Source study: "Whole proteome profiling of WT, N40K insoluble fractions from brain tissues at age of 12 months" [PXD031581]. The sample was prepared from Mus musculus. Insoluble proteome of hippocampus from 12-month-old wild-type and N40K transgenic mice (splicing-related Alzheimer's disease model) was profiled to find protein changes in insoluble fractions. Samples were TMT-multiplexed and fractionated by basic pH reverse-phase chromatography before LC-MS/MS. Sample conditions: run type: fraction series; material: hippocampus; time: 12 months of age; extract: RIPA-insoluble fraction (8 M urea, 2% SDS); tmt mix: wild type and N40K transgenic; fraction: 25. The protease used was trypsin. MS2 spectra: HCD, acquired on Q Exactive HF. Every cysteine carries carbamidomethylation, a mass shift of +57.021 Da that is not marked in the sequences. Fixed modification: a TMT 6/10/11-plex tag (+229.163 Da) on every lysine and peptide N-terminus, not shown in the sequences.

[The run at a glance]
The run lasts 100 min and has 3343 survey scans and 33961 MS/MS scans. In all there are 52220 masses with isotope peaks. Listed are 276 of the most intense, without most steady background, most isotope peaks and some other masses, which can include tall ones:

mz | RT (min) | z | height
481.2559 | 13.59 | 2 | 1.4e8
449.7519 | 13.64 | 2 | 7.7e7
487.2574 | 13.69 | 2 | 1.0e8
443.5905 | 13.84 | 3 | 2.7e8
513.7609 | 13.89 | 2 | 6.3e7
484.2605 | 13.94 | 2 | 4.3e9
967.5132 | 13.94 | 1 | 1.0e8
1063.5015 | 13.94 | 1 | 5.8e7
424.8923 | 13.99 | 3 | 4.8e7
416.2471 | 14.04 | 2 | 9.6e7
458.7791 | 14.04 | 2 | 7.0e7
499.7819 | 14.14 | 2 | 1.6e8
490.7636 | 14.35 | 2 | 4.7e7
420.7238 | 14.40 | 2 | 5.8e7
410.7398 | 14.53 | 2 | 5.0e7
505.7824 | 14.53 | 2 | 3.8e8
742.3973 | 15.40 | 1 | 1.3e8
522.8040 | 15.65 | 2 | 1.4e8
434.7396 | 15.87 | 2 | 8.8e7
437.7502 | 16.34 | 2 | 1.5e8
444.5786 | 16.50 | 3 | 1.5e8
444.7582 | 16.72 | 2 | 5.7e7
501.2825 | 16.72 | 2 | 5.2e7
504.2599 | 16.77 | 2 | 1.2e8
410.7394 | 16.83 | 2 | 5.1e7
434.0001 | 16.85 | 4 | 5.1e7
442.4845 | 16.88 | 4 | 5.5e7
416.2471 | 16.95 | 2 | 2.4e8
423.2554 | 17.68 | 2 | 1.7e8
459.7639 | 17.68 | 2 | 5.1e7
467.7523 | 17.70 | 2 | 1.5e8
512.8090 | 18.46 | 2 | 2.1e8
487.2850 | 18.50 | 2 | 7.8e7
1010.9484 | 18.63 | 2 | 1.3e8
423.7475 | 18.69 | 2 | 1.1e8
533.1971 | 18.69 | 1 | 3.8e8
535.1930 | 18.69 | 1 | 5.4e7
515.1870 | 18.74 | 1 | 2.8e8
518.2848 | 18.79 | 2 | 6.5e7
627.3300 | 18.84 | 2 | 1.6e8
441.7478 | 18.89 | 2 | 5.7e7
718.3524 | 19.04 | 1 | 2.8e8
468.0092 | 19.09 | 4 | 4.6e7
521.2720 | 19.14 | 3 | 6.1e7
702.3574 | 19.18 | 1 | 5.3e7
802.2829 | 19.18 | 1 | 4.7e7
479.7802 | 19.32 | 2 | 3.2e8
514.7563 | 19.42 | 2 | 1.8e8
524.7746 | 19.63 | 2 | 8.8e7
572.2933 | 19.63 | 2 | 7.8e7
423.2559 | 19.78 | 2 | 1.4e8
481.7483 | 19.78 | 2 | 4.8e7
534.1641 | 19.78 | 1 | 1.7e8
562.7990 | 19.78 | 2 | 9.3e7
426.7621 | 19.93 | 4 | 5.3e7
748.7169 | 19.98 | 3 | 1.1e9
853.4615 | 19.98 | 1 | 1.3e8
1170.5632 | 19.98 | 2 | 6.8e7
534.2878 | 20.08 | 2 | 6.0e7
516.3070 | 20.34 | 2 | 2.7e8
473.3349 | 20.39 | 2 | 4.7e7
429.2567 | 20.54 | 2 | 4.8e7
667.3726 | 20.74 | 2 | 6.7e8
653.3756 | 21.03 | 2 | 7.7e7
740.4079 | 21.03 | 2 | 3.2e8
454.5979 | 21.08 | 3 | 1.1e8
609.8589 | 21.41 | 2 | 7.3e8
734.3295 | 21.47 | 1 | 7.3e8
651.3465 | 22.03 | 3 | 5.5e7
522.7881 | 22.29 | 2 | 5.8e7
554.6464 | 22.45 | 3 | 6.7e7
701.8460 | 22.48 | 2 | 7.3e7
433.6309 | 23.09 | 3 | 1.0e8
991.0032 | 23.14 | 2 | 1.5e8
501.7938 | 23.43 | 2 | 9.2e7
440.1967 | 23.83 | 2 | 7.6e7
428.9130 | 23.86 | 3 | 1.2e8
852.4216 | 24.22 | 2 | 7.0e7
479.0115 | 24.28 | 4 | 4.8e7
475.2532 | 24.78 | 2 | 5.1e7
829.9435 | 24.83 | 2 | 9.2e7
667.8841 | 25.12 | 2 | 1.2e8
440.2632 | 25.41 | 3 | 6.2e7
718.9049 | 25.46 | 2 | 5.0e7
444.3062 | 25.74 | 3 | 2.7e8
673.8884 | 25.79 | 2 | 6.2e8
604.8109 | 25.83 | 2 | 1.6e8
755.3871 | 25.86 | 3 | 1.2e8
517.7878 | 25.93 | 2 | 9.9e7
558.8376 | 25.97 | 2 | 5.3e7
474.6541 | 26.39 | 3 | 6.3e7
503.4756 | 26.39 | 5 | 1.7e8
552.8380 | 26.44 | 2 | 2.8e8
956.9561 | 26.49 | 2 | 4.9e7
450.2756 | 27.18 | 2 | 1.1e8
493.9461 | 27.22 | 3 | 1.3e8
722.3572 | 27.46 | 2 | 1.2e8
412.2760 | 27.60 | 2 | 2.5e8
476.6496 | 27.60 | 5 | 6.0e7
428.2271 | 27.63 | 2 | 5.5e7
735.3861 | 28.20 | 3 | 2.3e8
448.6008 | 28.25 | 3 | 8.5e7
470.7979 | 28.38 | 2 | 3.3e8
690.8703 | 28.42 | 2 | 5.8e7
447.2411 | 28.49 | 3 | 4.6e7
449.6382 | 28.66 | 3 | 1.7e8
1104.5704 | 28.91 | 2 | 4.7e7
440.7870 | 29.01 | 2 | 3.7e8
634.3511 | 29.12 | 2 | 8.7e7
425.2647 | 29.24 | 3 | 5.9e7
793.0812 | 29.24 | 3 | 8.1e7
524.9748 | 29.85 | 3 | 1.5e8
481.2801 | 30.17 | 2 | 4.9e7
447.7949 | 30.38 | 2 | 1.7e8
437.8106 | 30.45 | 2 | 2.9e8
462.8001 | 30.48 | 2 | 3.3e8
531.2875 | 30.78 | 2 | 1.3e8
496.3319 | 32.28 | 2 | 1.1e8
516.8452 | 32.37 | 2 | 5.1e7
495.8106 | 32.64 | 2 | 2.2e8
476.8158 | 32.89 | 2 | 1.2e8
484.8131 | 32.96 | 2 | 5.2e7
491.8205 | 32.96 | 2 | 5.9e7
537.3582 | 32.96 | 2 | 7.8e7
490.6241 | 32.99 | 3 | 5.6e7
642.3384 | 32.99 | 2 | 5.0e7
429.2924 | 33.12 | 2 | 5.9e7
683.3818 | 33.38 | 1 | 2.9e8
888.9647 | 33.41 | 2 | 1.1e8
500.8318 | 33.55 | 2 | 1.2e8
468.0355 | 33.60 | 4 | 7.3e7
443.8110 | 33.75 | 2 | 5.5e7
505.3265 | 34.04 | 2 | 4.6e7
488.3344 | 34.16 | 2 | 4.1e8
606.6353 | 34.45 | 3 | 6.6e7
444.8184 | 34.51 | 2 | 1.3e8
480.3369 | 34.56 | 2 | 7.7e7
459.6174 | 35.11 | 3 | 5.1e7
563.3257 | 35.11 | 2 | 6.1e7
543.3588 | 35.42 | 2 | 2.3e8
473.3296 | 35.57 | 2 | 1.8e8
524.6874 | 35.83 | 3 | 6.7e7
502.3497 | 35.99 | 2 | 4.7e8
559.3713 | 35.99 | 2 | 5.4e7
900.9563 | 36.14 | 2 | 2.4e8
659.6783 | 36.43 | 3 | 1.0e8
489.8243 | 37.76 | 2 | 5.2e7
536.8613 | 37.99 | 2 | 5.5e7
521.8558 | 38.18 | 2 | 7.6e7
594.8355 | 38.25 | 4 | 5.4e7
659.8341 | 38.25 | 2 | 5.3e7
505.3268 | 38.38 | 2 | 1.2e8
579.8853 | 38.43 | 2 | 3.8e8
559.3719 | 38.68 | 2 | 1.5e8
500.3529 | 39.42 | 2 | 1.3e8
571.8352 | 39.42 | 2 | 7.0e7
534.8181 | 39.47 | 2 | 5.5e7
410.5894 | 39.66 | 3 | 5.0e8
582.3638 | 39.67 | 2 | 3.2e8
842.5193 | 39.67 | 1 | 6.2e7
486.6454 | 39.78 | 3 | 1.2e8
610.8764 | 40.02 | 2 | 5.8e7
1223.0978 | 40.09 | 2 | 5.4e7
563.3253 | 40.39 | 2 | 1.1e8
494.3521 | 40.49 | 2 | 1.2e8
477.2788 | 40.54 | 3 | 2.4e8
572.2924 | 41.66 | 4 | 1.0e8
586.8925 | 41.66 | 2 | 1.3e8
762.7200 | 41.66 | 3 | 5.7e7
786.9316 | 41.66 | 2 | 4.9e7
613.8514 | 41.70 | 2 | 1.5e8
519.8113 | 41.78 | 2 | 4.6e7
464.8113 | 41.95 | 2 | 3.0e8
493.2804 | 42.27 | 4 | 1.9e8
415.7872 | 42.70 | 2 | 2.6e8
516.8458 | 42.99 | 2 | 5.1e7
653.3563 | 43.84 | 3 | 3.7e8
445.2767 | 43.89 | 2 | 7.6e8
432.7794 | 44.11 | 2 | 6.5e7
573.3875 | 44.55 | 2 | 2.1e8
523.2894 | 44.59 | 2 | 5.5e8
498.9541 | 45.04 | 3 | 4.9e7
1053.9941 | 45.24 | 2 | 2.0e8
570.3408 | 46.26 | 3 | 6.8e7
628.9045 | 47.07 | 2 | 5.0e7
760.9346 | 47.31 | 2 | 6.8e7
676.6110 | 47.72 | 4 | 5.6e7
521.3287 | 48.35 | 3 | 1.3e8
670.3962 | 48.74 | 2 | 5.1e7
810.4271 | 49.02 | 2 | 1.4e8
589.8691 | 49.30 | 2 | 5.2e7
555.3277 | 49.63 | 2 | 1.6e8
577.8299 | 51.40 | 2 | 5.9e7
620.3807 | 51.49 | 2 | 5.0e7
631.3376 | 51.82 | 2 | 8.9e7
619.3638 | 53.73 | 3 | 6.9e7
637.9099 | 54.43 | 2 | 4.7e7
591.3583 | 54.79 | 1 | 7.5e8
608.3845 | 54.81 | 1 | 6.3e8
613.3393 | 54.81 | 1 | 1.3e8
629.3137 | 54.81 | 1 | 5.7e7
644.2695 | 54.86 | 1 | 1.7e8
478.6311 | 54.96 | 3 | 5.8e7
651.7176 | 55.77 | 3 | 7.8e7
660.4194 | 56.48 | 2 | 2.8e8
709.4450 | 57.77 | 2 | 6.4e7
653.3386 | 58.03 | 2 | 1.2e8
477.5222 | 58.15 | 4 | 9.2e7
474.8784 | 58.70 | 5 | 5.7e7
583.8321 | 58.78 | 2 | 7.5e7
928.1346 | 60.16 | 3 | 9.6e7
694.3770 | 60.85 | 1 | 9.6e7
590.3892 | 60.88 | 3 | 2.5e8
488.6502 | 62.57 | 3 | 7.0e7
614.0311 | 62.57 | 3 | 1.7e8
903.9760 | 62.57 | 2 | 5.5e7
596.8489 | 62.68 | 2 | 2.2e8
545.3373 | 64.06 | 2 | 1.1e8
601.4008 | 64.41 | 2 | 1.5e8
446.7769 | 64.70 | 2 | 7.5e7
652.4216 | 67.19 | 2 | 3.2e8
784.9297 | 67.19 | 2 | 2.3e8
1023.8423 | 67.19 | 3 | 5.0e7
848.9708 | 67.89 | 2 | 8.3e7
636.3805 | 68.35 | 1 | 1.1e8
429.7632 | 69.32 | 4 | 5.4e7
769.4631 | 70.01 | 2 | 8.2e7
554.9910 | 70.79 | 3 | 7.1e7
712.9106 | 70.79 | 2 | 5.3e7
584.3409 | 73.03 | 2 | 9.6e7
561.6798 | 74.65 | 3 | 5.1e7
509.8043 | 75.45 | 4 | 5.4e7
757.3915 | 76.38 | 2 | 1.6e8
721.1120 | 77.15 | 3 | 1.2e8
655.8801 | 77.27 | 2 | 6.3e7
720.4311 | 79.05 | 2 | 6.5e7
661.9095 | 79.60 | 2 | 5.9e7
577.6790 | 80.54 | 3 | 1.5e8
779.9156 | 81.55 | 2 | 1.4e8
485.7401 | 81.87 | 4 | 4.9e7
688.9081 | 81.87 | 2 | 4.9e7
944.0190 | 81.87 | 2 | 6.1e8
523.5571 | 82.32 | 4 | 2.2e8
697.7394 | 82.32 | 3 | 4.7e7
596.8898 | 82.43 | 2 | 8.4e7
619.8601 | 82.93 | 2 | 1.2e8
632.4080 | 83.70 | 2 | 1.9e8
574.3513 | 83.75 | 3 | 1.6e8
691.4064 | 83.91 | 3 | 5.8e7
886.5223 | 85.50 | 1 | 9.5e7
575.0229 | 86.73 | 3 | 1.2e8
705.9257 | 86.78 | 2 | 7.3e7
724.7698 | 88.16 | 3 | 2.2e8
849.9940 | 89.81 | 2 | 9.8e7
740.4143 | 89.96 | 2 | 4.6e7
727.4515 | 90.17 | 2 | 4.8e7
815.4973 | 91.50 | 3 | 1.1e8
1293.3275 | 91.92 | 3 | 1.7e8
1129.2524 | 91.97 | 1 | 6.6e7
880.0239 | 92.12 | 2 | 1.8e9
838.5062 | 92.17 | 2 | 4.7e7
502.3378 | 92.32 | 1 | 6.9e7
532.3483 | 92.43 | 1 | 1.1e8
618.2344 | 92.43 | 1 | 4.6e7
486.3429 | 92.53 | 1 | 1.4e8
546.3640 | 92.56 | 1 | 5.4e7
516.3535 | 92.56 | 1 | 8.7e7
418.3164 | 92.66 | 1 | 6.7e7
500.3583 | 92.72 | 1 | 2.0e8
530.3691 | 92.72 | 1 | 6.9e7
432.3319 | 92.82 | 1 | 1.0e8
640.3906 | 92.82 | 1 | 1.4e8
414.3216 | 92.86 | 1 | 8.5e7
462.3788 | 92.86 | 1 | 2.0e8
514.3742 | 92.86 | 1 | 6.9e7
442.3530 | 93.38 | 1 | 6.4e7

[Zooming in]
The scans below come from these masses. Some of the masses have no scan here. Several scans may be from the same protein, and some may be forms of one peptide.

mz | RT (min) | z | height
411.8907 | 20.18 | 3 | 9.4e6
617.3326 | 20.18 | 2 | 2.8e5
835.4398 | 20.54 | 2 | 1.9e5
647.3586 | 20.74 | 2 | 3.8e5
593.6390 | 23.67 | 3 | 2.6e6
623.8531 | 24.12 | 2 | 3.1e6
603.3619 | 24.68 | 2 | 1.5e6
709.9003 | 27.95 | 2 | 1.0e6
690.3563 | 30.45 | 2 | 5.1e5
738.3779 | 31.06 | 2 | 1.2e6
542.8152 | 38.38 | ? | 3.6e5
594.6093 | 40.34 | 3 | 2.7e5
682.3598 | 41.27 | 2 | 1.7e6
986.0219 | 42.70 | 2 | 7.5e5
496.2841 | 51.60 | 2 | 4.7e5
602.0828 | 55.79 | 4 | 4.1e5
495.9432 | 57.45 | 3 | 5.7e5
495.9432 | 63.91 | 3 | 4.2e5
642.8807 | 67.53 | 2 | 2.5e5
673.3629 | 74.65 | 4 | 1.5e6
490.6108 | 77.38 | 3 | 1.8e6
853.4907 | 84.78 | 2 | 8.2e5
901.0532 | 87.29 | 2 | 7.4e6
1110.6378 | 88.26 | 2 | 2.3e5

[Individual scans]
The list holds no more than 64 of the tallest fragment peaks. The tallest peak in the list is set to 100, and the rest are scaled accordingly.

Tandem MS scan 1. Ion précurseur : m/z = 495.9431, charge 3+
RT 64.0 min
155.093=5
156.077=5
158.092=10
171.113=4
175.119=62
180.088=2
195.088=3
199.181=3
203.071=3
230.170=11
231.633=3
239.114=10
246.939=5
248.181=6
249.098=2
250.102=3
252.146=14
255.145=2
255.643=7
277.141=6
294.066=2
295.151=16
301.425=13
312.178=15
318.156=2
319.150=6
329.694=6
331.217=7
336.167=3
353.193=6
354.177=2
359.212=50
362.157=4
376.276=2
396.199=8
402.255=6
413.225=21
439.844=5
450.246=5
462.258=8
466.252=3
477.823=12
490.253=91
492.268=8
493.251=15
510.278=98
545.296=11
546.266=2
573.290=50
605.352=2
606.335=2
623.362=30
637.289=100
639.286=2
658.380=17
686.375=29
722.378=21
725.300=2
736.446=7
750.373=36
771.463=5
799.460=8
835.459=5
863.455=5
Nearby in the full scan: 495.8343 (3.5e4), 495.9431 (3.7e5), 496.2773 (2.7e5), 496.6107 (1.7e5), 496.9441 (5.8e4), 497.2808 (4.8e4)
Rank 1: EMM(ox)LLLPTHR (0.99)
Fragment ions: 637.289 -> b3 | 510.278 -> y4 | 490.253 -> b2 | 175.119 -> y1 | 359.212 -> b1 | 573.290 -> b3-CH4SO | 750.373 -> b4 | 623.362 -> y5 | 686.375 -> b4-CH4SO | 722.378 -> a4 | 413.225 -> y3 | 295.151 -> y2-NH3 | 312.178 -> y2 | 493.251 -> y4-NH3 | 230.170 -> cleaved tag | 158.092 -> y1-NH3 | 239.114 -> internal-TH | 462.258 -> a2 | 396.199 -> y3-NH3 | 492.268 -> y4-H2O | 799.460 -> b5-CH4SO | 736.446 -> y6 | 331.217 -> a1 | 255.643 -> y4++ | 863.455 -> b5 | 835.459 -> a5 | 336.167 -> internal-PTH | 606.335 -> y5-NH3 | 318.156 -> internal-PTH-H2O | 605.352 -> y5-H2O

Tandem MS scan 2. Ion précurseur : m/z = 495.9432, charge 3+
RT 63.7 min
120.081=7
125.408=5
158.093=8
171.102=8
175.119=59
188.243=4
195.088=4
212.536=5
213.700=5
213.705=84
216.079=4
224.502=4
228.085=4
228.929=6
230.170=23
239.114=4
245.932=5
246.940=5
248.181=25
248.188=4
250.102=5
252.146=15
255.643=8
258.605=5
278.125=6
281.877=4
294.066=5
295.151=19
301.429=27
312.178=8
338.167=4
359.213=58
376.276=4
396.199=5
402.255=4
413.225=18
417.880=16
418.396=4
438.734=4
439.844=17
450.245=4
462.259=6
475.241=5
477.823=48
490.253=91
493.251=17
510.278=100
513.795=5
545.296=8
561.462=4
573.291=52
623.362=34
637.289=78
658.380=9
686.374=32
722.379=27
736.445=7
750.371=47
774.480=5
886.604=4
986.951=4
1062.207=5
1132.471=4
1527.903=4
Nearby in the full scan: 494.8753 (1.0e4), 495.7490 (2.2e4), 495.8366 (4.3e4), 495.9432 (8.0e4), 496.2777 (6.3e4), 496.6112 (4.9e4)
Same precursor as scan 1 and at about the same time. The peaks in common include scan 1's b4, y1, y2, y3, y4, y4++, y5 and y6.
Rank 1: EMM(ox)LLLPTHR (0.99)
Fragment ions: 510.278 -> y4 | 490.253 -> b2 | 637.289 -> b3 | 175.119 -> y1 | 359.213 -> b1 | 573.291 -> b3-CH4SO | 750.371 -> b4 | 623.362 -> y5 | 686.374 -> b4-CH4SO | 722.379 -> a4 | 230.170 -> cleaved tag | 295.151 -> y2-NH3 | 413.225 -> y3 | 493.251 -> y4-NH3 | 255.643 -> y4++ | 158.093 -> y1-NH3 | 312.178 -> y2 | 736.445 -> y6 | 462.259 -> a2 | 396.199 -> y3-NH3 | 239.114 -> internal-TH

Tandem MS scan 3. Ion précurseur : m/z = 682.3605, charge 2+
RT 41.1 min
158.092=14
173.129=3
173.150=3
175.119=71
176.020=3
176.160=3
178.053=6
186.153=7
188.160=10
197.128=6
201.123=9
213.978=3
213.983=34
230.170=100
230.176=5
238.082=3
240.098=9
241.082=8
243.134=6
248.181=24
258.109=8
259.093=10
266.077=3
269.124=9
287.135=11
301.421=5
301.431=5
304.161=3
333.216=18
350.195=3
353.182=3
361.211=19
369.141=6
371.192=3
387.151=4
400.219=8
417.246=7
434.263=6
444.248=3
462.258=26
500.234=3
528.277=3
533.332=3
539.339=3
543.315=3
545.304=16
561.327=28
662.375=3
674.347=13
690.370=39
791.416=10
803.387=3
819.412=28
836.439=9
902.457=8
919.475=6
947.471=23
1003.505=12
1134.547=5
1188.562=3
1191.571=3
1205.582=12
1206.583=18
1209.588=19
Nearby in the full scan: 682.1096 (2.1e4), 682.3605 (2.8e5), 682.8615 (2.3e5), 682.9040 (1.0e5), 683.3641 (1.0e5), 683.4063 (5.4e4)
Rank 1: MTVEEQLER (0.99)
Fragment ions: 230.170 -> cleaved tag | 175.119 -> y1 | 690.370 -> b4 | 819.412 -> b5 | 561.327 -> b3 | 462.258 -> b2 | 947.471 -> b6 | 361.211 -> b1 | 333.216 -> a1 | 545.304 -> y4 | 158.092 -> y1-NH3 | 674.347 -> y5 | 1003.505 -> y8 | 287.135 -> y2-NH3 | 791.416 -> a5 | 259.093 -> internal-EE | 201.123 -> internal-TV | 240.098 -> internal-EQ-H2O | 241.082 -> internal-EE-H2O | 258.109 -> internal-EQ | 902.457 -> y7 | 400.219 -> y3-NH3 | 417.246 -> y3 | 919.475 -> a6 | 369.141 -> internal-EEQ-H2O | 434.263 -> a2 | 243.134 -> internal-LE | 387.151 -> internal-EEQ | 803.387 -> y6 | 543.315 -> b3-H2O | 444.248 -> b2-H2O | 533.332 -> a3 | 353.182 -> internal-EQL-H2O | 528.277 -> y4-NH3 | 304.161 -> y2 | 371.192 -> internal-EQL | 662.375 -> a4 | 173.129 -> internal-TV-CO | 500.234 -> internal-EEQL

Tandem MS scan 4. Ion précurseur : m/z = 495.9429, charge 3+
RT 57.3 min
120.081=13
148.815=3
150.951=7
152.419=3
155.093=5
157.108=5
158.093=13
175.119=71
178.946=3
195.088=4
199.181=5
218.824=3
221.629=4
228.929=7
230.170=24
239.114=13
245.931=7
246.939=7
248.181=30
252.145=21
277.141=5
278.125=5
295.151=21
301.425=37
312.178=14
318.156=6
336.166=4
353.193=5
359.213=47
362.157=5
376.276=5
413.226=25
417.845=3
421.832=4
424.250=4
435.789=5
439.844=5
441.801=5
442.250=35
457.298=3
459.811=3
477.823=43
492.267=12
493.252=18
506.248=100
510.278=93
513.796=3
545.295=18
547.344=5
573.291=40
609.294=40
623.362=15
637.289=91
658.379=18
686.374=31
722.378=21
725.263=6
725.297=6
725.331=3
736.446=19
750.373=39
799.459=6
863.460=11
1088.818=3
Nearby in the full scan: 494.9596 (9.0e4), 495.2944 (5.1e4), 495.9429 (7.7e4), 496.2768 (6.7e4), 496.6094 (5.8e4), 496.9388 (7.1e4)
Same precursor as scan 1, but 7 min earlier. A modification may sit on another residue here, which would move the fragments between the two sites. The peaks in common include that scan's b4, b5, y1, y2, y3, y4, y5 and y6.
Rank 1: EM(ox)MLLLPTHR (0.99)
Fragment ions: 506.248 -> b2 | 510.278 -> y4 | 637.289 -> b3 | 175.119 -> y1 | 359.213 -> b1 | 609.294 -> a3 | 573.291 -> b3-CH4SO | 750.373 -> b4 | 442.250 -> b2-CH4SO | 686.374 -> b4-CH4SO | 413.226 -> y3 | 230.170 -> cleaved tag | 295.151 -> y2-NH3 | 722.378 -> a4 | 736.446 -> y6 | 493.252 -> y4-NH3 | 623.362 -> y5 | 312.178 -> y2 | 158.093 -> y1-NH3 | 239.114 -> internal-TH | 492.267 -> y4-H2O | 863.460 -> b5 | 318.156 -> internal-PTH-H2O | 799.459 -> b5-CH4SO | 157.108 -> y1-H2O | 336.166 -> internal-PTH

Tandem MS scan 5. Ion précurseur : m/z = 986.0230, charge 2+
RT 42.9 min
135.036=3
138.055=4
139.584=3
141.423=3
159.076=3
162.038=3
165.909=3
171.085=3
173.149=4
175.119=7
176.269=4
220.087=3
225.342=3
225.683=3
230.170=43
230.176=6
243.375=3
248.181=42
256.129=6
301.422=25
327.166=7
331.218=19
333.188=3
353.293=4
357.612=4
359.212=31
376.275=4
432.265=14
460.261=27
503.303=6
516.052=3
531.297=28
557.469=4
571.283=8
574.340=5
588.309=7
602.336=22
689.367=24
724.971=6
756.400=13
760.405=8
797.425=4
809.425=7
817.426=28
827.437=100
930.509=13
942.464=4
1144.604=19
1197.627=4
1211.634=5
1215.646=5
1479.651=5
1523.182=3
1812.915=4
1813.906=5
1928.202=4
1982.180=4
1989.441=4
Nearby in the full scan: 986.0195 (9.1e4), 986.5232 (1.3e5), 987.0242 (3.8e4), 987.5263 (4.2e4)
Rank 1: Q(deam)TAASAGLVDAPAPSAASR (0.99)
Fragment ions: 827.437 -> y9 | 230.170 -> cleaved tag | 359.212 -> b1 | 817.426 -> b7 | 531.297 -> b3 | 460.261 -> b2 | 689.367 -> b5 | 602.336 -> b4 | 331.218 -> a1 | 1144.604 -> b10 | 432.265 -> a2 | 756.400 -> y8 | 930.509 -> b8 | 760.405 -> b6 | 571.283 -> y6-NH3 | 175.119 -> y1 | 809.425 -> y9-H2O | 588.309 -> y6 | 327.166 -> internal-APSA | 256.129 -> internal-APS | 503.303 -> a3 | 574.340 -> a4 | 1215.646 -> b11 | 1211.634 -> y13 | 942.464 -> y10 | 1197.627 -> b11-H2O | 159.076 -> internal-AS | 333.188 -> y3

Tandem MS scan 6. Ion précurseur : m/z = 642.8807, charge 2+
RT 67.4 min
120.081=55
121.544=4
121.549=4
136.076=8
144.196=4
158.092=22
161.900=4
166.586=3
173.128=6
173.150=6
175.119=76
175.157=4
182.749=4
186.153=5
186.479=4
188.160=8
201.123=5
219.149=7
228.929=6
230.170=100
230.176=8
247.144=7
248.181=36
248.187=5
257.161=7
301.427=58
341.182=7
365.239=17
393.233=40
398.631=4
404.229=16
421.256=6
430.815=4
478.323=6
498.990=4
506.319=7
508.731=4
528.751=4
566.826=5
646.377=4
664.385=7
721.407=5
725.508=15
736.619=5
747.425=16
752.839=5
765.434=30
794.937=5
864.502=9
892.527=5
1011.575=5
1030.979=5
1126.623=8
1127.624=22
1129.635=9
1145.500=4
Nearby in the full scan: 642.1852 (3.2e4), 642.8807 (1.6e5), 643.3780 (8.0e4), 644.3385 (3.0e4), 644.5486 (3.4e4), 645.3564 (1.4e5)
Rank 1: YIGTTVFVR (0.99)
Fragment ions: 230.170 -> cleaved tag | 175.119 -> y1 | 120.081 -> imm F | 393.233 -> b1 | 765.434 -> b5 | 158.092 -> y1-NH3 | 365.239 -> a1 | 404.229 -> y3-NH3 | 747.425 -> b5-H2O | 864.502 -> b6 | 136.076 -> imm Y | 664.385 -> b4 | 219.149 -> internal-VF-CO | 506.319 -> b2 | 257.161 -> y2-NH3 | 247.144 -> internal-VF | 421.256 -> y3 | 478.323 -> a2 | 173.128 -> internal-TV-CO | 1011.575 -> b7 | 201.123 -> internal-TV | 892.527 -> y8 | 646.377 -> b4-H2O

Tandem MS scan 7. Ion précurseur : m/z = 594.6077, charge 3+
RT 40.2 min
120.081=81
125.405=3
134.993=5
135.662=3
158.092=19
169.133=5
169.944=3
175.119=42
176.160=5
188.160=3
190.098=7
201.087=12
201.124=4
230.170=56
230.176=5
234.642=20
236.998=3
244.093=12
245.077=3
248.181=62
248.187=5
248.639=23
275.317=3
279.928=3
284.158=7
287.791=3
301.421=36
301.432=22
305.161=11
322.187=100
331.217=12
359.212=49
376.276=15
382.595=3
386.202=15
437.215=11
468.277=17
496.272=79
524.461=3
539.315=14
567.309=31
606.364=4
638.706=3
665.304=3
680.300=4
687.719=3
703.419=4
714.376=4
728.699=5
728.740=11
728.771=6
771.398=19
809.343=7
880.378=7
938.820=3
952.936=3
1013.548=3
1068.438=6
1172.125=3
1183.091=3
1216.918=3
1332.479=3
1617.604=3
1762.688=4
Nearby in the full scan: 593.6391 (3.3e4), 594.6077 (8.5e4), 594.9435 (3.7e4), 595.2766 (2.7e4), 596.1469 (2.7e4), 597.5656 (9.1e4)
Rank 1: Q(deam)HAFGMAENEDFR (0.99)
Fragment ions: 322.187 -> y2 | 120.081 -> imm F | 496.272 -> b2 | 230.170 -> cleaved tag | 359.212 -> b1 | 175.119 -> y1 | 567.309 -> b3 | 248.639 -> b2++ | 158.092 -> y1-NH3 | 771.398 -> b5 | 468.277 -> a2 | 386.202 -> b5++ | 539.315 -> a3 | 331.217 -> a1 | 244.093 -> internal-EN | 201.087 -> internal-AE | 437.215 -> y3 | 305.161 -> y2-NH3 | 880.378 -> y7 | 284.158 -> b3++ | 809.343 -> y6 | 1068.438 -> y9 | 680.300 -> y5 | 714.376 -> b4 | 245.077 -> internal-ED

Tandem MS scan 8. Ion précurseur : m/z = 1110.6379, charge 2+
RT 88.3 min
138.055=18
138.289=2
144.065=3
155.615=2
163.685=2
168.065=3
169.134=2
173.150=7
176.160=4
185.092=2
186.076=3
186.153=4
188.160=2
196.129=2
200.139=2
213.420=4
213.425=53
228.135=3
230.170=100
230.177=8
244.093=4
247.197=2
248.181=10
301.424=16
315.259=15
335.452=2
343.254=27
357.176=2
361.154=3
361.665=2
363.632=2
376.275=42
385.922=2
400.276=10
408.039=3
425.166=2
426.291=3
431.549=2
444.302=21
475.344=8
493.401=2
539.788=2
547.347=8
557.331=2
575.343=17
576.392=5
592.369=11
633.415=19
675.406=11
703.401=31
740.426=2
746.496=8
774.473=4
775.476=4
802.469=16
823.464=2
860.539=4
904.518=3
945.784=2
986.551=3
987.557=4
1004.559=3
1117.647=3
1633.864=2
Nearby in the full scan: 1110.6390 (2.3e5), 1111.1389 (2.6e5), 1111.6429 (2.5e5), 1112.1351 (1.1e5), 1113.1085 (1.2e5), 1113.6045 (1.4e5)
Rank 1: LTMQVTTLNENLGTVK (0.99)
Fragment ions: 230.170 -> cleaved tag | 376.275 -> y1 | 703.401 -> b4 | 343.254 -> b1 | 444.302 -> b2 | 633.415 -> y4 | 575.343 -> b3 | 802.469 -> b5 | 315.259 -> a1 | 675.406 -> a4 | 547.347 -> a3 | 746.496 -> y5 | 475.344 -> y2 | 576.392 -> y3 | 860.539 -> y6 | 774.473 -> a5 | 244.093 -> internal-NE | 361.154 -> internal-TMQ | 1004.559 -> b7 | 1117.647 -> b8 | 228.135 -> internal-QV | 986.551 -> b7-H2O | 426.291 -> b2-H2O | 823.464 -> y13++ | 557.331 -> b3-H2O | 357.176 -> internal-LNE | 200.139 -> internal-QV-CO

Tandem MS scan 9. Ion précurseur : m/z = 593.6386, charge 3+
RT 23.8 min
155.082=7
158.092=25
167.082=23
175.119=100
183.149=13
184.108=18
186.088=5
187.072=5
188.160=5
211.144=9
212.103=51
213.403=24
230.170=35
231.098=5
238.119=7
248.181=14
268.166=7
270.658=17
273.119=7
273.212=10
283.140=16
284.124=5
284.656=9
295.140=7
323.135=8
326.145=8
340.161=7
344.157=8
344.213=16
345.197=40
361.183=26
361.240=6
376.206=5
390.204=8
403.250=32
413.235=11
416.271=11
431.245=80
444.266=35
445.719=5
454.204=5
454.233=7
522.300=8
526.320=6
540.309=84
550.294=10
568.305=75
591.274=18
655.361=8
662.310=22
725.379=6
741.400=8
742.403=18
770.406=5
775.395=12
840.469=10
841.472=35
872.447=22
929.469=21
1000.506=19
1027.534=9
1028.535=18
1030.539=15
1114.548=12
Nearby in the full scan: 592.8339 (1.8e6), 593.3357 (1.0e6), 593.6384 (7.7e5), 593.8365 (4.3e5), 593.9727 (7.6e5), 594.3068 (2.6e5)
Rank 1: GGSHPNAGPLATEADR (0.99)
Fragment ions: 175.119 -> y1 | 540.309 -> a4 | 431.245 -> b3 | 568.305 -> b4 | 212.103 -> internal-PN | 230.170 -> cleaved tag | 403.250 -> a3 | 361.183 -> y3 | 158.092 -> y1-NH3 | 872.447 -> y8 | 662.310 -> y6 | 929.469 -> y9 | 1000.506 -> y10 | 591.274 -> y5 | 184.108 -> internal-PN-CO | 344.213 -> b2 | 283.140 -> internal-PNA | 183.149 -> internal-PL-CO | 775.395 -> y7 | 1114.548 -> y11 | 413.235 -> b3-H2O | 550.294 -> b4-H2O | 211.144 -> internal-PL | 284.656 -> b4++ | 390.204 -> b6++ | 344.157 -> y3-NH3 | 273.119 -> y2-NH3 | 155.082 -> internal-GP | 454.233 -> b8++ | 340.161 -> internal-PNAG | 268.166 -> internal-GPL | 231.098 -> internal-TE | 187.072 -> internal-AD | 445.719 -> b8-NH3++ | 186.088 -> internal-NA

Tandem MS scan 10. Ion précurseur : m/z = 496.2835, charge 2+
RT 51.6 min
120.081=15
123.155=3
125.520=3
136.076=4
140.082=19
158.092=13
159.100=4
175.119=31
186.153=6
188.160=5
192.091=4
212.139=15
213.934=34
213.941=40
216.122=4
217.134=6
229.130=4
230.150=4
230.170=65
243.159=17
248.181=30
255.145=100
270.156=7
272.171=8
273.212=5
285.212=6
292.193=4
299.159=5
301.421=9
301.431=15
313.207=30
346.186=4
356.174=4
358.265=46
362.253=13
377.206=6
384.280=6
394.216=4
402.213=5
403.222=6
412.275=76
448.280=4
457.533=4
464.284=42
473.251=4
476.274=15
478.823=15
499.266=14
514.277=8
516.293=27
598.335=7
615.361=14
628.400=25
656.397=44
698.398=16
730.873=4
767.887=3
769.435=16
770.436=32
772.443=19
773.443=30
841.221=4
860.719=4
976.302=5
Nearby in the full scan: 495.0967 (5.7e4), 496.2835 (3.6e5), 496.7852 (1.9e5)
Rank 1: unknown

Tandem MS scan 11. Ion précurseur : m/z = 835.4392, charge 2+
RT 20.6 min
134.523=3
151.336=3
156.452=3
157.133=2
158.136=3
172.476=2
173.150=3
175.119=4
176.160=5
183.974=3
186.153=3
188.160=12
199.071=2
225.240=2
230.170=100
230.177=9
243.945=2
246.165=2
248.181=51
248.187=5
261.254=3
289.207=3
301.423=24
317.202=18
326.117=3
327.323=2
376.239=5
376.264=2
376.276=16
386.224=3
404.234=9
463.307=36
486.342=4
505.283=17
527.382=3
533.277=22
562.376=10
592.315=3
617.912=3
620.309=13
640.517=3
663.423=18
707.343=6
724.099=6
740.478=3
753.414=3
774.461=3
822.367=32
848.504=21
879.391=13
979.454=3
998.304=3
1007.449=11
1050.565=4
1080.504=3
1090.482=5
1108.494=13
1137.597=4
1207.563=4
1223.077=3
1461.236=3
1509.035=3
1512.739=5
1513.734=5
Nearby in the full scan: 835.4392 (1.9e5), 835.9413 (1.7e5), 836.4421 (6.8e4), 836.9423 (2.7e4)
Rank 1: SSESSDGQTVSK (0.99)
Fragment ions: 230.170 -> cleaved tag | 463.307 -> y2 | 822.367 -> b6 | 533.277 -> b3 | 848.504 -> y6 | 317.202 -> b1 | 663.423 -> y4 | 505.283 -> a3 | 376.276 -> y1 | 620.309 -> b4 | 879.391 -> b7 | 1108.494 -> b9 | 1007.449 -> b8 | 562.376 -> y3 | 404.234 -> b2 | 707.343 -> b5 | 1090.482 -> b9-H2O | 376.239 -> a2 | 1137.597 -> y9 | 1050.565 -> y8 | 1207.563 -> b10 | 979.454 -> a8 | 1080.504 -> a9 | 289.207 -> a1 | 774.461 -> y5-NH3 | 386.224 -> b2-H2O | 592.315 -> a4

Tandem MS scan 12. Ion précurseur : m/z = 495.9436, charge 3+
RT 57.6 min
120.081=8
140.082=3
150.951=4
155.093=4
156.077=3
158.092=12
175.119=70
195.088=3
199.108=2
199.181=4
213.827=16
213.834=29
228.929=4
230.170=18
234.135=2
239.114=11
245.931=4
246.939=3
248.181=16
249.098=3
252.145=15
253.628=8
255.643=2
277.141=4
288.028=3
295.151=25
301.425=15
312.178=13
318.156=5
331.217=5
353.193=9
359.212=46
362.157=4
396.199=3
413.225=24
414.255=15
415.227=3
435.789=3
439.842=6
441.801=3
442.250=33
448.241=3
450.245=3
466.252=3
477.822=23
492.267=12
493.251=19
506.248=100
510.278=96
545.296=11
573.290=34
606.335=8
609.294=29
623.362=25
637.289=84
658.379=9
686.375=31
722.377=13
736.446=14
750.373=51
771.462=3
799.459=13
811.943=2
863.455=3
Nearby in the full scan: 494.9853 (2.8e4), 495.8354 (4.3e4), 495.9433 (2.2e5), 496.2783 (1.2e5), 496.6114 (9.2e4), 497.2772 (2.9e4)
Same precursor as scan 2, but 6 min earlier. A modification may sit on another residue here, which would move the fragments between the two sites. The peaks in common include scan 2's b4, y1, y2, y3, y4, y4++, y5 and y6.
Rank 1: EM(ox)MLLLPTHR (0.99)
Fragment ions: 506.248 -> b2 | 510.278 -> y4 | 637.289 -> b3 | 175.119 -> y1 | 750.373 -> b4 | 359.212 -> b1 | 573.290 -> b3-CH4SO | 442.250 -> b2-CH4SO | 686.375 -> b4-CH4SO | 609.294 -> a3 | 295.151 -> y2-NH3 | 623.362 -> y5 | 413.225 -> y3 | 493.251 -> y4-NH3 | 230.170 -> cleaved tag | 736.446 -> y6 | 722.377 -> a4 | 312.178 -> y2 | 799.459 -> b5-CH4SO | 158.092 -> y1-NH3 | 492.267 -> y4-H2O | 239.114 -> internal-TH | 606.335 -> y5-NH3 | 331.217 -> a1 | 863.455 -> b5 | 396.199 -> y3-NH3 | 255.643 -> y4++ | 199.108 -> internal-PT

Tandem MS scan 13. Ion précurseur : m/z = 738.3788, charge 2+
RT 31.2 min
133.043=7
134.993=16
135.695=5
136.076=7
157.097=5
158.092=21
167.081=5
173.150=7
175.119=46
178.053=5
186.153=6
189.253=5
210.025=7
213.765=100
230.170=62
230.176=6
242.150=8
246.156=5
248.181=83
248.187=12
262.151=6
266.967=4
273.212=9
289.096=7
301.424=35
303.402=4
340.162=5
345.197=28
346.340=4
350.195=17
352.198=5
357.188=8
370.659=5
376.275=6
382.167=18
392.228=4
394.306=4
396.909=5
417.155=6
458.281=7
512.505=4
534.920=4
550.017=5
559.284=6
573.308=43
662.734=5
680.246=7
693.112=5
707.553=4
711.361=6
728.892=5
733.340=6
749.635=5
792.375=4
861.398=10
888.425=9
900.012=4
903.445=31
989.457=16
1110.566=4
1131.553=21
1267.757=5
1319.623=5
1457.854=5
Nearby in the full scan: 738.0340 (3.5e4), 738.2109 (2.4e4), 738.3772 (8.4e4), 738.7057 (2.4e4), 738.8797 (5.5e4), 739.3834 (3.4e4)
Rank 1: DLDCQQLQAR (0.99)
Fragment ions: 230.170 -> cleaved tag | 175.119 -> y1 | 573.308 -> b3 | 903.445 -> y7 | 345.197 -> b1 | 158.092 -> y1-NH3 | 1131.553 -> y9 | 989.457 -> b6 | 861.398 -> b5 | 357.188 -> y3-NH3 | 133.043 -> imm C(cam) | 458.281 -> b2 | 733.340 -> b4 | 417.155 -> internal-CQQ | 246.156 -> y2

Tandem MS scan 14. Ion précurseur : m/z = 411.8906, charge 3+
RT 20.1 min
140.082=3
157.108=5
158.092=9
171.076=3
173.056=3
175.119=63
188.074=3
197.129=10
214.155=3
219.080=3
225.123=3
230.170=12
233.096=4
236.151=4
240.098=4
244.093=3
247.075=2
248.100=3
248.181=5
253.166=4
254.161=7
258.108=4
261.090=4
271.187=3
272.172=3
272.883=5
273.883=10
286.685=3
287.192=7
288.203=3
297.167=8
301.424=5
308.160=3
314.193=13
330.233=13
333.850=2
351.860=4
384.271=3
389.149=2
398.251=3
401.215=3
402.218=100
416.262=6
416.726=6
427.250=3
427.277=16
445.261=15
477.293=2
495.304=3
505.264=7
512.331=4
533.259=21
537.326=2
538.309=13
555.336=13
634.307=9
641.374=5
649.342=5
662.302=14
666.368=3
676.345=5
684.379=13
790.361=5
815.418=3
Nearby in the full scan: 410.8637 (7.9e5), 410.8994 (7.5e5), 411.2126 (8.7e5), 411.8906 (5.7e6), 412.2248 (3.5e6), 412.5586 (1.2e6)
Rank 1: GDMEQIRR (0.99)
Fragment ions: 402.218 -> b2 | 175.119 -> y1 | 533.259 -> b3 | 427.277 -> y3-NH3 | 662.302 -> b4 | 314.193 -> y2-NH3 | 684.379 -> y5-NH3 | 555.336 -> y4-NH3 | 230.170 -> cleaved tag | 158.092 -> y1-NH3 | 634.307 -> a4 | 287.192 -> b1 | 505.264 -> a3 | 416.726 -> y6++ | 790.361 -> b5 | 157.108 -> y1-H2O | 233.096 -> internal-ME-CO | 258.108 -> internal-EQ | 240.098 -> internal-EQ-H2O | 261.090 -> internal-ME | 286.685 -> y4++ | 815.418 -> y6-NH3 | 398.251 -> internal-QIR | 219.080 -> internal-DM-CO | 389.149 -> internal-MEQ | 247.075 -> internal-DM

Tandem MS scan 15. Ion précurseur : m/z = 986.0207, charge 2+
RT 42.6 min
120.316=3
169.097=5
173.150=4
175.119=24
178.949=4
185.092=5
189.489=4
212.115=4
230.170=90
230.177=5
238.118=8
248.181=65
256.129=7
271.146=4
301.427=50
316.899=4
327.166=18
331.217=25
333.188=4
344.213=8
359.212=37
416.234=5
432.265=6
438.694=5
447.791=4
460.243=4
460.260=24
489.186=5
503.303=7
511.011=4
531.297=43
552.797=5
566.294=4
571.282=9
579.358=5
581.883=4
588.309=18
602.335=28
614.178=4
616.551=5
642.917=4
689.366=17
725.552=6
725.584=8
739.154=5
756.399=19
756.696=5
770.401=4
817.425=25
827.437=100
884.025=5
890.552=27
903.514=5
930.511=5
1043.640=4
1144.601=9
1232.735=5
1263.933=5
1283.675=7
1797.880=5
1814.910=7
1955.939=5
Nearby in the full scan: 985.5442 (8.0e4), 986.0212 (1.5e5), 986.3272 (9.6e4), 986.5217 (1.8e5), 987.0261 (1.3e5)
The same precursor as scan 5 and at about the same time. Shared peaks include scan 5's b7, b8, b10, y1, y3, y6, y8 and y9.
Rank 1: Q(deam)TAASAGLVDAPAPSAASR (0.99)
Fragment ions: 827.437 -> y9 | 230.170 -> cleaved tag | 531.297 -> b3 | 359.212 -> b1 | 602.335 -> b4 | 331.217 -> a1 | 817.425 -> b7 | 460.260 -> b2 | 175.119 -> y1 | 756.399 -> y8 | 327.166 -> internal-APSA | 588.309 -> y6 | 689.366 -> b5 | 1144.601 -> b10 | 571.282 -> y6-NH3 | 238.118 -> internal-APS-H2O | 503.303 -> a3 | 256.129 -> internal-APS | 432.265 -> a2 | 185.092 -> internal-PS | 930.511 -> b8 | 169.097 -> internal-AP | 333.188 -> y3

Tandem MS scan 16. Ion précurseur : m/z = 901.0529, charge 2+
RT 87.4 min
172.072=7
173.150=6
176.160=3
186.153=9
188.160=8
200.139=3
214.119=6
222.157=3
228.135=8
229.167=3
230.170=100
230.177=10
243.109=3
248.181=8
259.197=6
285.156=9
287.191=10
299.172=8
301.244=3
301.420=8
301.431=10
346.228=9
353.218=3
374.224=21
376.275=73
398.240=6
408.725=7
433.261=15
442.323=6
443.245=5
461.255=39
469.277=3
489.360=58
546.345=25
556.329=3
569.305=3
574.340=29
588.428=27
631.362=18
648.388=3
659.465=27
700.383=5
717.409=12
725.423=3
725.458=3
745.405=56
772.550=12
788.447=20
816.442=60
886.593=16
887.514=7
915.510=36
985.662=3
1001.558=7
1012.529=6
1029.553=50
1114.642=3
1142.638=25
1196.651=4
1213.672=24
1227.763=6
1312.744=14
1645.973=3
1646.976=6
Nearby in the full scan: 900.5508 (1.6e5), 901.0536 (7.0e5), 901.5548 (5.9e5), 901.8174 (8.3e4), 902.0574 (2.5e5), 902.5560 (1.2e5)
Rank 1: GSSLGNAVNLAVLK (0.99)
Fragment ions: 230.170 -> cleaved tag | 376.275 -> y1 | 816.442 -> b7 | 489.360 -> y2 | 745.405 -> b6 | 1029.553 -> b9 | 461.255 -> b3 | 915.510 -> b8 | 574.340 -> b4 | 588.428 -> y3 | 659.465 -> y4 | 546.345 -> a4 | 1142.638 -> b10 | 1213.672 -> b11 | 374.224 -> b2 | 788.447 -> a7 | 631.362 -> b5 | 886.593 -> y6 | 433.261 -> a3 | 1312.744 -> b12 | 772.550 -> y5 | 717.409 -> a6 | 287.191 -> b1 | 346.228 -> a2 | 285.156 -> internal-LGN | 299.172 -> internal-NLA | 228.135 -> internal-NL | 887.514 -> a8 | 172.072 -> internal-GN | 1001.558 -> a9 | 398.240 -> internal-AVNL | 1012.529 -> b9-NH3 | 1227.763 -> y10 | 214.119 -> internal-VN | 259.197 -> a1 | 443.245 -> b3-H2O | 1196.651 -> b11-NH3 | 200.139 -> internal-NL-CO | 985.662 -> y7 | 556.329 -> b4-H2O | 243.109 -> internal-GNA | 1114.642 -> a10

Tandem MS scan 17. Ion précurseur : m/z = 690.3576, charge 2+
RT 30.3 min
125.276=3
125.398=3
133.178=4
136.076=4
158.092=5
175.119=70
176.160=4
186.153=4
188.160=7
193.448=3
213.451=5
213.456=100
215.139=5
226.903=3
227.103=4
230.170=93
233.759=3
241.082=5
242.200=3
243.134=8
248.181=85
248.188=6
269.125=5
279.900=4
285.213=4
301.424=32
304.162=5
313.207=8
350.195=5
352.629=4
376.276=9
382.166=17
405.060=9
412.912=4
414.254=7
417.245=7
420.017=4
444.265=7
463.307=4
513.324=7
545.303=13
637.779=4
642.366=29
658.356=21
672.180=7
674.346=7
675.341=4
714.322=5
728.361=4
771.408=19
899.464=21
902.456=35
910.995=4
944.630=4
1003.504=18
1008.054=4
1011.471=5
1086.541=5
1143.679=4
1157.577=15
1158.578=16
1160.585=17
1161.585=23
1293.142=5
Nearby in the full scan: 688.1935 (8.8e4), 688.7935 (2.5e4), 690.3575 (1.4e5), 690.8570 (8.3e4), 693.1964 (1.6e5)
Compared with scan 3, the neutral mass is about 15.99 Da heavier. Shared peaks include that scan's y1, y2, y3, y4, y5, y7 and y8.
Rank 1: M(ox)TVEEQLER (0.99)
Fragment ions: 230.170 -> cleaved tag | 175.119 -> y1 | 902.456 -> y7 | 642.366 -> b4-CH4SO | 899.464 -> b6-CH4SO | 658.356 -> parent-CH4SO++ | 771.408 -> b5-CH4SO | 1003.504 -> y8 | 545.303 -> y4 | 513.324 -> b3-CH4SO | 674.346 -> y5 | 417.245 -> y3 | 414.254 -> b2-CH4SO | 304.162 -> y2 | 158.092 -> y1-NH3

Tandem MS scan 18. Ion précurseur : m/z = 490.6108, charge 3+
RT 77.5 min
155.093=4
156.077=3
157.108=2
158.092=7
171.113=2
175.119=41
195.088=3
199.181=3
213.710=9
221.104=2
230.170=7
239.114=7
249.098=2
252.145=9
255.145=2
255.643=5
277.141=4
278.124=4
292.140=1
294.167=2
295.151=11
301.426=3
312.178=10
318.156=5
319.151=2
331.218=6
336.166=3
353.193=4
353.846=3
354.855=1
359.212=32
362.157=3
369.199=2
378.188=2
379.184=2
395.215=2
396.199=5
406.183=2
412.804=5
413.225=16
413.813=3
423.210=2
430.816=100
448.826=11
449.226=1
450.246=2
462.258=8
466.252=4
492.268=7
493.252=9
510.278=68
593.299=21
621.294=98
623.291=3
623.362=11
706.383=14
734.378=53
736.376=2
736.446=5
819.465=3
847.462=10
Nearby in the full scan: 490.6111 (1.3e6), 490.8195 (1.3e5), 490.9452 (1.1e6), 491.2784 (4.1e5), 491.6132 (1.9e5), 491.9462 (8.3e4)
Compared with scan 4, this peptide measures about 16.00 Da lighter. Shared peaks include that scan's b1, y1, y2, y3, y4, y5 and y6. Moved by the same mass: scan 4's b3 to 621.294, b4 to 734.378, b5 to 847.462.
Rank 1: EMMLLLPTHR (0.99)
Fragment ions: 621.294 -> b3 | 510.278 -> y4 | 734.378 -> b4 | 175.119 -> y1 | 359.212 -> b1 | 593.299 -> a3 | 413.225 -> y3 | 706.383 -> a4 | 623.362 -> y5 | 295.151 -> y2-NH3 | 847.462 -> b5 | 312.178 -> y2 | 493.252 -> y4-NH3 | 462.258 -> a2 | 492.268 -> y4-H2O | 230.170 -> cleaved tag | 239.114 -> internal-TH | 158.092 -> y1-NH3 | 331.218 -> a1 | 396.199 -> y3-NH3 | 736.446 -> y6 | 255.643 -> y4++ | 318.156 -> internal-PTH-H2O | 819.465 -> a5 | 336.166 -> internal-PTH | 395.215 -> y3-H2O | 157.108 -> y1-H2O | 221.104 -> internal-TH-H2O | 294.167 -> y2-H2O

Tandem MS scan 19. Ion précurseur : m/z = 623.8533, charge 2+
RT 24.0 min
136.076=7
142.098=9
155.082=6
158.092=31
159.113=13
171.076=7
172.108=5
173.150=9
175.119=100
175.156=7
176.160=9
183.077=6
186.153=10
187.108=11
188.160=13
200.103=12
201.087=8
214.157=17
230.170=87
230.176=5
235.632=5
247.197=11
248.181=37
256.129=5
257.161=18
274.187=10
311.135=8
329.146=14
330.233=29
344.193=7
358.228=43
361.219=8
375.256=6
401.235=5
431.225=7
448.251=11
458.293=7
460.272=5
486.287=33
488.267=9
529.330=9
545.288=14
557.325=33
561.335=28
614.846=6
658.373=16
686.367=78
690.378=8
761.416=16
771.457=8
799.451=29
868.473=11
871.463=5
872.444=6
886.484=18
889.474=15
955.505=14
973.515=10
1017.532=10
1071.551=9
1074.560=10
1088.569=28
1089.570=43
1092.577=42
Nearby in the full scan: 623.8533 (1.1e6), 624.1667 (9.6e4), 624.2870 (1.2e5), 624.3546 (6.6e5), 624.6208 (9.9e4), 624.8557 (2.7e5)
Rank 1: QQAELSSVR (0.99)
Fragment ions: 175.119 -> y1 | 230.170 -> cleaved tag | 686.367 -> b4 | 358.228 -> b1 | 557.325 -> b3 | 486.287 -> b2 | 158.092 -> y1-NH3 | 799.451 -> b5 | 330.233 -> a1 | 561.335 -> y5 | 257.161 -> y2-NH3 | 886.484 -> b6 | 658.373 -> a4 | 761.416 -> y7 | 889.474 -> y8 | 955.505 -> b7-H2O | 329.146 -> internal-QAE | 159.113 -> internal-SV-CO | 200.103 -> internal-QA | 187.108 -> internal-SV | 868.473 -> b6-H2O | 448.251 -> y4 | 274.187 -> y2 | 973.515 -> b7 | 529.330 -> a3 | 361.219 -> y3 | 690.378 -> y6 | 771.457 -> a5 | 201.087 -> internal-AE | 311.135 -> internal-QAE-H2O | 431.225 -> y4-NH3 | 344.193 -> y3-NH3 | 458.293 -> a2 | 872.444 -> y8-NH3 | 614.846 -> parent-H2O++ | 183.077 -> internal-AE-H2O | 172.108 -> internal-QA-CO | 871.463 -> y8-H2O

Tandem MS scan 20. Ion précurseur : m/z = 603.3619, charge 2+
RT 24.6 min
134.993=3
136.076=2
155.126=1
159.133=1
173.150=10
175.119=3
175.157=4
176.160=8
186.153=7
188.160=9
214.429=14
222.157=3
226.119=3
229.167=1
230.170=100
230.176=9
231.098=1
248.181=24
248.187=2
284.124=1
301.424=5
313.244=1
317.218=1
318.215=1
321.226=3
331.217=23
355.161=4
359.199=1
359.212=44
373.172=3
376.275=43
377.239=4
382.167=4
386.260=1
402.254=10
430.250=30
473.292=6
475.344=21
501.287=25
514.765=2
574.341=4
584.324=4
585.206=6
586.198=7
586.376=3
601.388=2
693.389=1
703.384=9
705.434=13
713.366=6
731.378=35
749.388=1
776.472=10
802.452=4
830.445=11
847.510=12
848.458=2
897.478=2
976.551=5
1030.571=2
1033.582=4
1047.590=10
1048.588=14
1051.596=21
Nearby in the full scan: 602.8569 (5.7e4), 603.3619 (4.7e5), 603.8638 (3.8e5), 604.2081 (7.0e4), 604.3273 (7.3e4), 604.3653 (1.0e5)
Rank 1: EAATEVK (0.90)
Fragment ions: 230.170 -> cleaved tag | 359.212 -> b1 | 376.275 -> y1 | 731.378 -> b5 | 430.250 -> b2 | 501.287 -> b3 | 331.217 -> a1 | 475.344 -> y2 | 705.434 -> y4 | 847.510 -> y6 | 830.445 -> b6 | 776.472 -> y5 | 402.254 -> a2 | 703.384 -> a5 | 473.292 -> a3 | 713.366 -> b5-H2O | 802.452 -> a6 | 584.324 -> b4-H2O | 586.376 -> y3-H2O | 373.172 -> internal-AATE | 231.098 -> internal-TE

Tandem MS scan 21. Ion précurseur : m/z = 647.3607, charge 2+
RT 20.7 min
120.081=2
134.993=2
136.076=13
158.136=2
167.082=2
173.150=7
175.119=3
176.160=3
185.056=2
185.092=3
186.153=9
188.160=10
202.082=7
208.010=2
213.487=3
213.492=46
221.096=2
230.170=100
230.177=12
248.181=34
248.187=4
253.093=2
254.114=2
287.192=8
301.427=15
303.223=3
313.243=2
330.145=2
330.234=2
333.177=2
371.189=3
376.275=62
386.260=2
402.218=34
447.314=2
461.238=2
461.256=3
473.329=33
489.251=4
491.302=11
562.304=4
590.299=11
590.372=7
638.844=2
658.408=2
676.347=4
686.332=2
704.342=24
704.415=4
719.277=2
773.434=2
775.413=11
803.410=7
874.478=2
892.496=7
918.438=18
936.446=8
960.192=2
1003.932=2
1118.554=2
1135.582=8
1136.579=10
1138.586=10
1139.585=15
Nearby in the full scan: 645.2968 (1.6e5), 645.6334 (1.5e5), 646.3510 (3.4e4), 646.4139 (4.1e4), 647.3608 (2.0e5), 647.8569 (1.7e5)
Rank 1: GDSTNVDK (0.90)
Fragment ions: 230.170 -> cleaved tag | 376.275 -> y1 | 402.218 -> b2 | 704.342 -> b5 | 918.438 -> b7 | 491.302 -> y2 | 775.413 -> a6 | 590.299 -> b4 | 287.192 -> b1 | 590.372 -> y3 | 803.410 -> b6 | 892.496 -> y6 | 676.347 -> a5 | 489.251 -> b3 | 562.304 -> a4 | 704.415 -> y4 | 461.256 -> a3 | 686.332 -> b5-H2O | 638.844 -> parent-NH3++ | 874.478 -> y6-H2O

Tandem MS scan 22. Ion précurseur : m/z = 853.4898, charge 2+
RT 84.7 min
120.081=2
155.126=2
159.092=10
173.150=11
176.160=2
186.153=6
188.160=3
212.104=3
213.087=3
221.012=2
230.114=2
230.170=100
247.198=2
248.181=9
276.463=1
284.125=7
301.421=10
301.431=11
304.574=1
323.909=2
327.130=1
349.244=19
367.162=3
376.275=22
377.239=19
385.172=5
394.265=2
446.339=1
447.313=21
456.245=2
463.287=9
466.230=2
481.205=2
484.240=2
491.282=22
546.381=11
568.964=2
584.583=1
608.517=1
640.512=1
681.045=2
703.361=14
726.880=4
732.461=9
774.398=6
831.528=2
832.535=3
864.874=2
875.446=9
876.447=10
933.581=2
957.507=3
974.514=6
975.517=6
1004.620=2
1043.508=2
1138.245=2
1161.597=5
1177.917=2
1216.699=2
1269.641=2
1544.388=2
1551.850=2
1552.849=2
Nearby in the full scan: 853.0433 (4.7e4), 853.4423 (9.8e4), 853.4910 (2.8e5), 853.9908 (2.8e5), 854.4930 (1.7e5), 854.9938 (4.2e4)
Rank 1: FNPDATVWVAK (0.99)
Fragment ions: 230.170 -> cleaved tag | 491.282 -> b2 | 376.275 -> y1 | 447.313 -> y2 | 377.239 -> b1 | 349.244 -> a1 | 703.361 -> b4 | 546.381 -> y3 | 876.447 -> b6 isotope | 159.092 -> imm W | 875.446 -> b6 | 463.287 -> a2 | 732.461 -> y4 | 284.125 -> internal-PDA | 774.398 -> b5 | 975.517 -> b7 isotope | 974.514 -> b7 | 385.172 -> internal-PDAT | 213.087 -> internal-PD | 212.104 -> internal-NP | 484.240 -> internal-PDATV | 831.528 -> y5 | 120.081 -> imm F | 327.130 -> internal-NPD

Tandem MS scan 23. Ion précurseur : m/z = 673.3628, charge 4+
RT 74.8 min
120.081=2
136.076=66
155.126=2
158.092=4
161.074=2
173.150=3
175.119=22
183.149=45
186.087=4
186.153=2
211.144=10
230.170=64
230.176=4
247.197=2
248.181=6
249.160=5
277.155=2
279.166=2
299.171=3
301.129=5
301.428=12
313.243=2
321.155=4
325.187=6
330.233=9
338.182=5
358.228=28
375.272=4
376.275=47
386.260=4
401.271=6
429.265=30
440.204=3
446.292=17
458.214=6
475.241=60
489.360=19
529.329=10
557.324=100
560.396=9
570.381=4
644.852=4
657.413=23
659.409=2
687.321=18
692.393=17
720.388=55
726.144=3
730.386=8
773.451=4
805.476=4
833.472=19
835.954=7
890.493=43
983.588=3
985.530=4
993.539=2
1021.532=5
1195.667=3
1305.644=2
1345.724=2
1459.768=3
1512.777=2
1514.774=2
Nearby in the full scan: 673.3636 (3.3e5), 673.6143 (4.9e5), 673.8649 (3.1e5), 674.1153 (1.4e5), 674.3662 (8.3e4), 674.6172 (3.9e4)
Rank 1: QAQYLGMPINGPFKPDHYR (0.99)
Fragment ions: 557.324 -> b3 | 136.076 -> imm Y | 230.170 -> cleaved tag | 475.241 -> y3 | 720.388 -> b4 | 183.149 -> internal-PI-CO | 890.493 -> b6 | 429.265 -> b2 | 358.228 -> b1 | 175.119 -> y1 | 833.472 -> b5 | 687.321 -> y5 | 692.393 -> a4 | 529.329 -> a3 | 211.144 -> internal-PI | 330.233 -> a1 | 730.386 -> y10++ | 458.214 -> y3-NH3 | 401.271 -> a2 | 325.187 -> internal-PIN | 249.160 -> internal-YL-CO | 1021.532 -> b7 | 338.182 -> y2 | 301.129 -> internal-HY | 158.092 -> y1-NH3 | 321.155 -> y2-NH3 | 644.852 -> y8++ | 805.476 -> a5 | 1459.768 -> y10 | 1345.724 -> b10 | 120.081 -> imm F | 277.155 -> internal-YL | 659.409 -> internal-GPFK | 993.539 -> a7

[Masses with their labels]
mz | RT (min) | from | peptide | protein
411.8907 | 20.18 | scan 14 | GDMEQIRR | Dock3
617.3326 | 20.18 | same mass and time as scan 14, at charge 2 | GDMEQIRR | Dock3
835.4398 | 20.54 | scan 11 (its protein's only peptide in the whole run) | SSESSDGQTVSK | Znf280c (rests on one peptide)
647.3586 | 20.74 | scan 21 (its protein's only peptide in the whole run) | GDSTNVDK | Pank1 (rests on one peptide)
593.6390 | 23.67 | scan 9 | GGSHPNAGPLATEADR | Plekha5
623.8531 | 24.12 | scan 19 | QQAELSSVR | Plekha5
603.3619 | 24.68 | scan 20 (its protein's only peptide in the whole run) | EAATEVK | Nes (rests on one peptide)
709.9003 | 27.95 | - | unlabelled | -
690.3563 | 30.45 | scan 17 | M(ox)TVEEQLER | Plekha5
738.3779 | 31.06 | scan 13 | DLDCQQLQAR | Eea1
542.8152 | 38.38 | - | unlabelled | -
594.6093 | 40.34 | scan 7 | Q(deam)HAFGMAENEDFR | Syn2
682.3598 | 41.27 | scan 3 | MTVEEQLER | Plekha5
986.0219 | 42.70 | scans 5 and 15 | Q(deam)TAASAGLVDAPAPSAASR | Syn2
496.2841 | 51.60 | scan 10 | unlabelled | -
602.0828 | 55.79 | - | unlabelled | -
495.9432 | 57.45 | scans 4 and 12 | EM(ox)MLLLPTHR | Dock3
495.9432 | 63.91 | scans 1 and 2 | EMM(ox)LLLPTHR | Dock3
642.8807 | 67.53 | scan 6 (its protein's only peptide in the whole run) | YIGTTVFVR | Rgmb (rests on one peptide)
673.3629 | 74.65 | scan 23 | QAQYLGMPINGPFKPDHYR | Ahcy
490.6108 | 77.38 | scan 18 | EMMLLLPTHR | Dock3
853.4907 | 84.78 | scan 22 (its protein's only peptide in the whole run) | FNPDATVWVAK | Shank2 (rests on one peptide)
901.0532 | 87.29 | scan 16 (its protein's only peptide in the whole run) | GSSLGNAVNLAVLK | Gria2 (rests on one peptide)
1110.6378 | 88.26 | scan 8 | LTMQVTTLNENLGTVK | Eea1

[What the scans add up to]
- Scans 1, 2, 4, 12, 14 and 18: 2 peptides of Dedicator of cytokinesis protein 3 (Dock3, Q8CIQ7). These scans cover residues 386-393 and 1775-1784 of its 2027 residues.
- Scans 3, 9, 17 and 19: 3 peptides of Pleckstrin homology domain containing, family A member 5 (Plekha5, E9Q6H8). These scans cover residues 395-410, 635-643 and 1065-1073 of its 1269 residues.
- Scans 5, 7 and 15: 2 peptides of Synapsin-2 (Syn2, Q64332). These scans cover residues 94-112 and 188-200 of its 586 residues.
- Scans 8 and 13: 2 peptides of Early endosome antigen 1 (Eea1, Q8BL66). These scans cover residues 343-352 and 1239-1254 of its 1411 residues.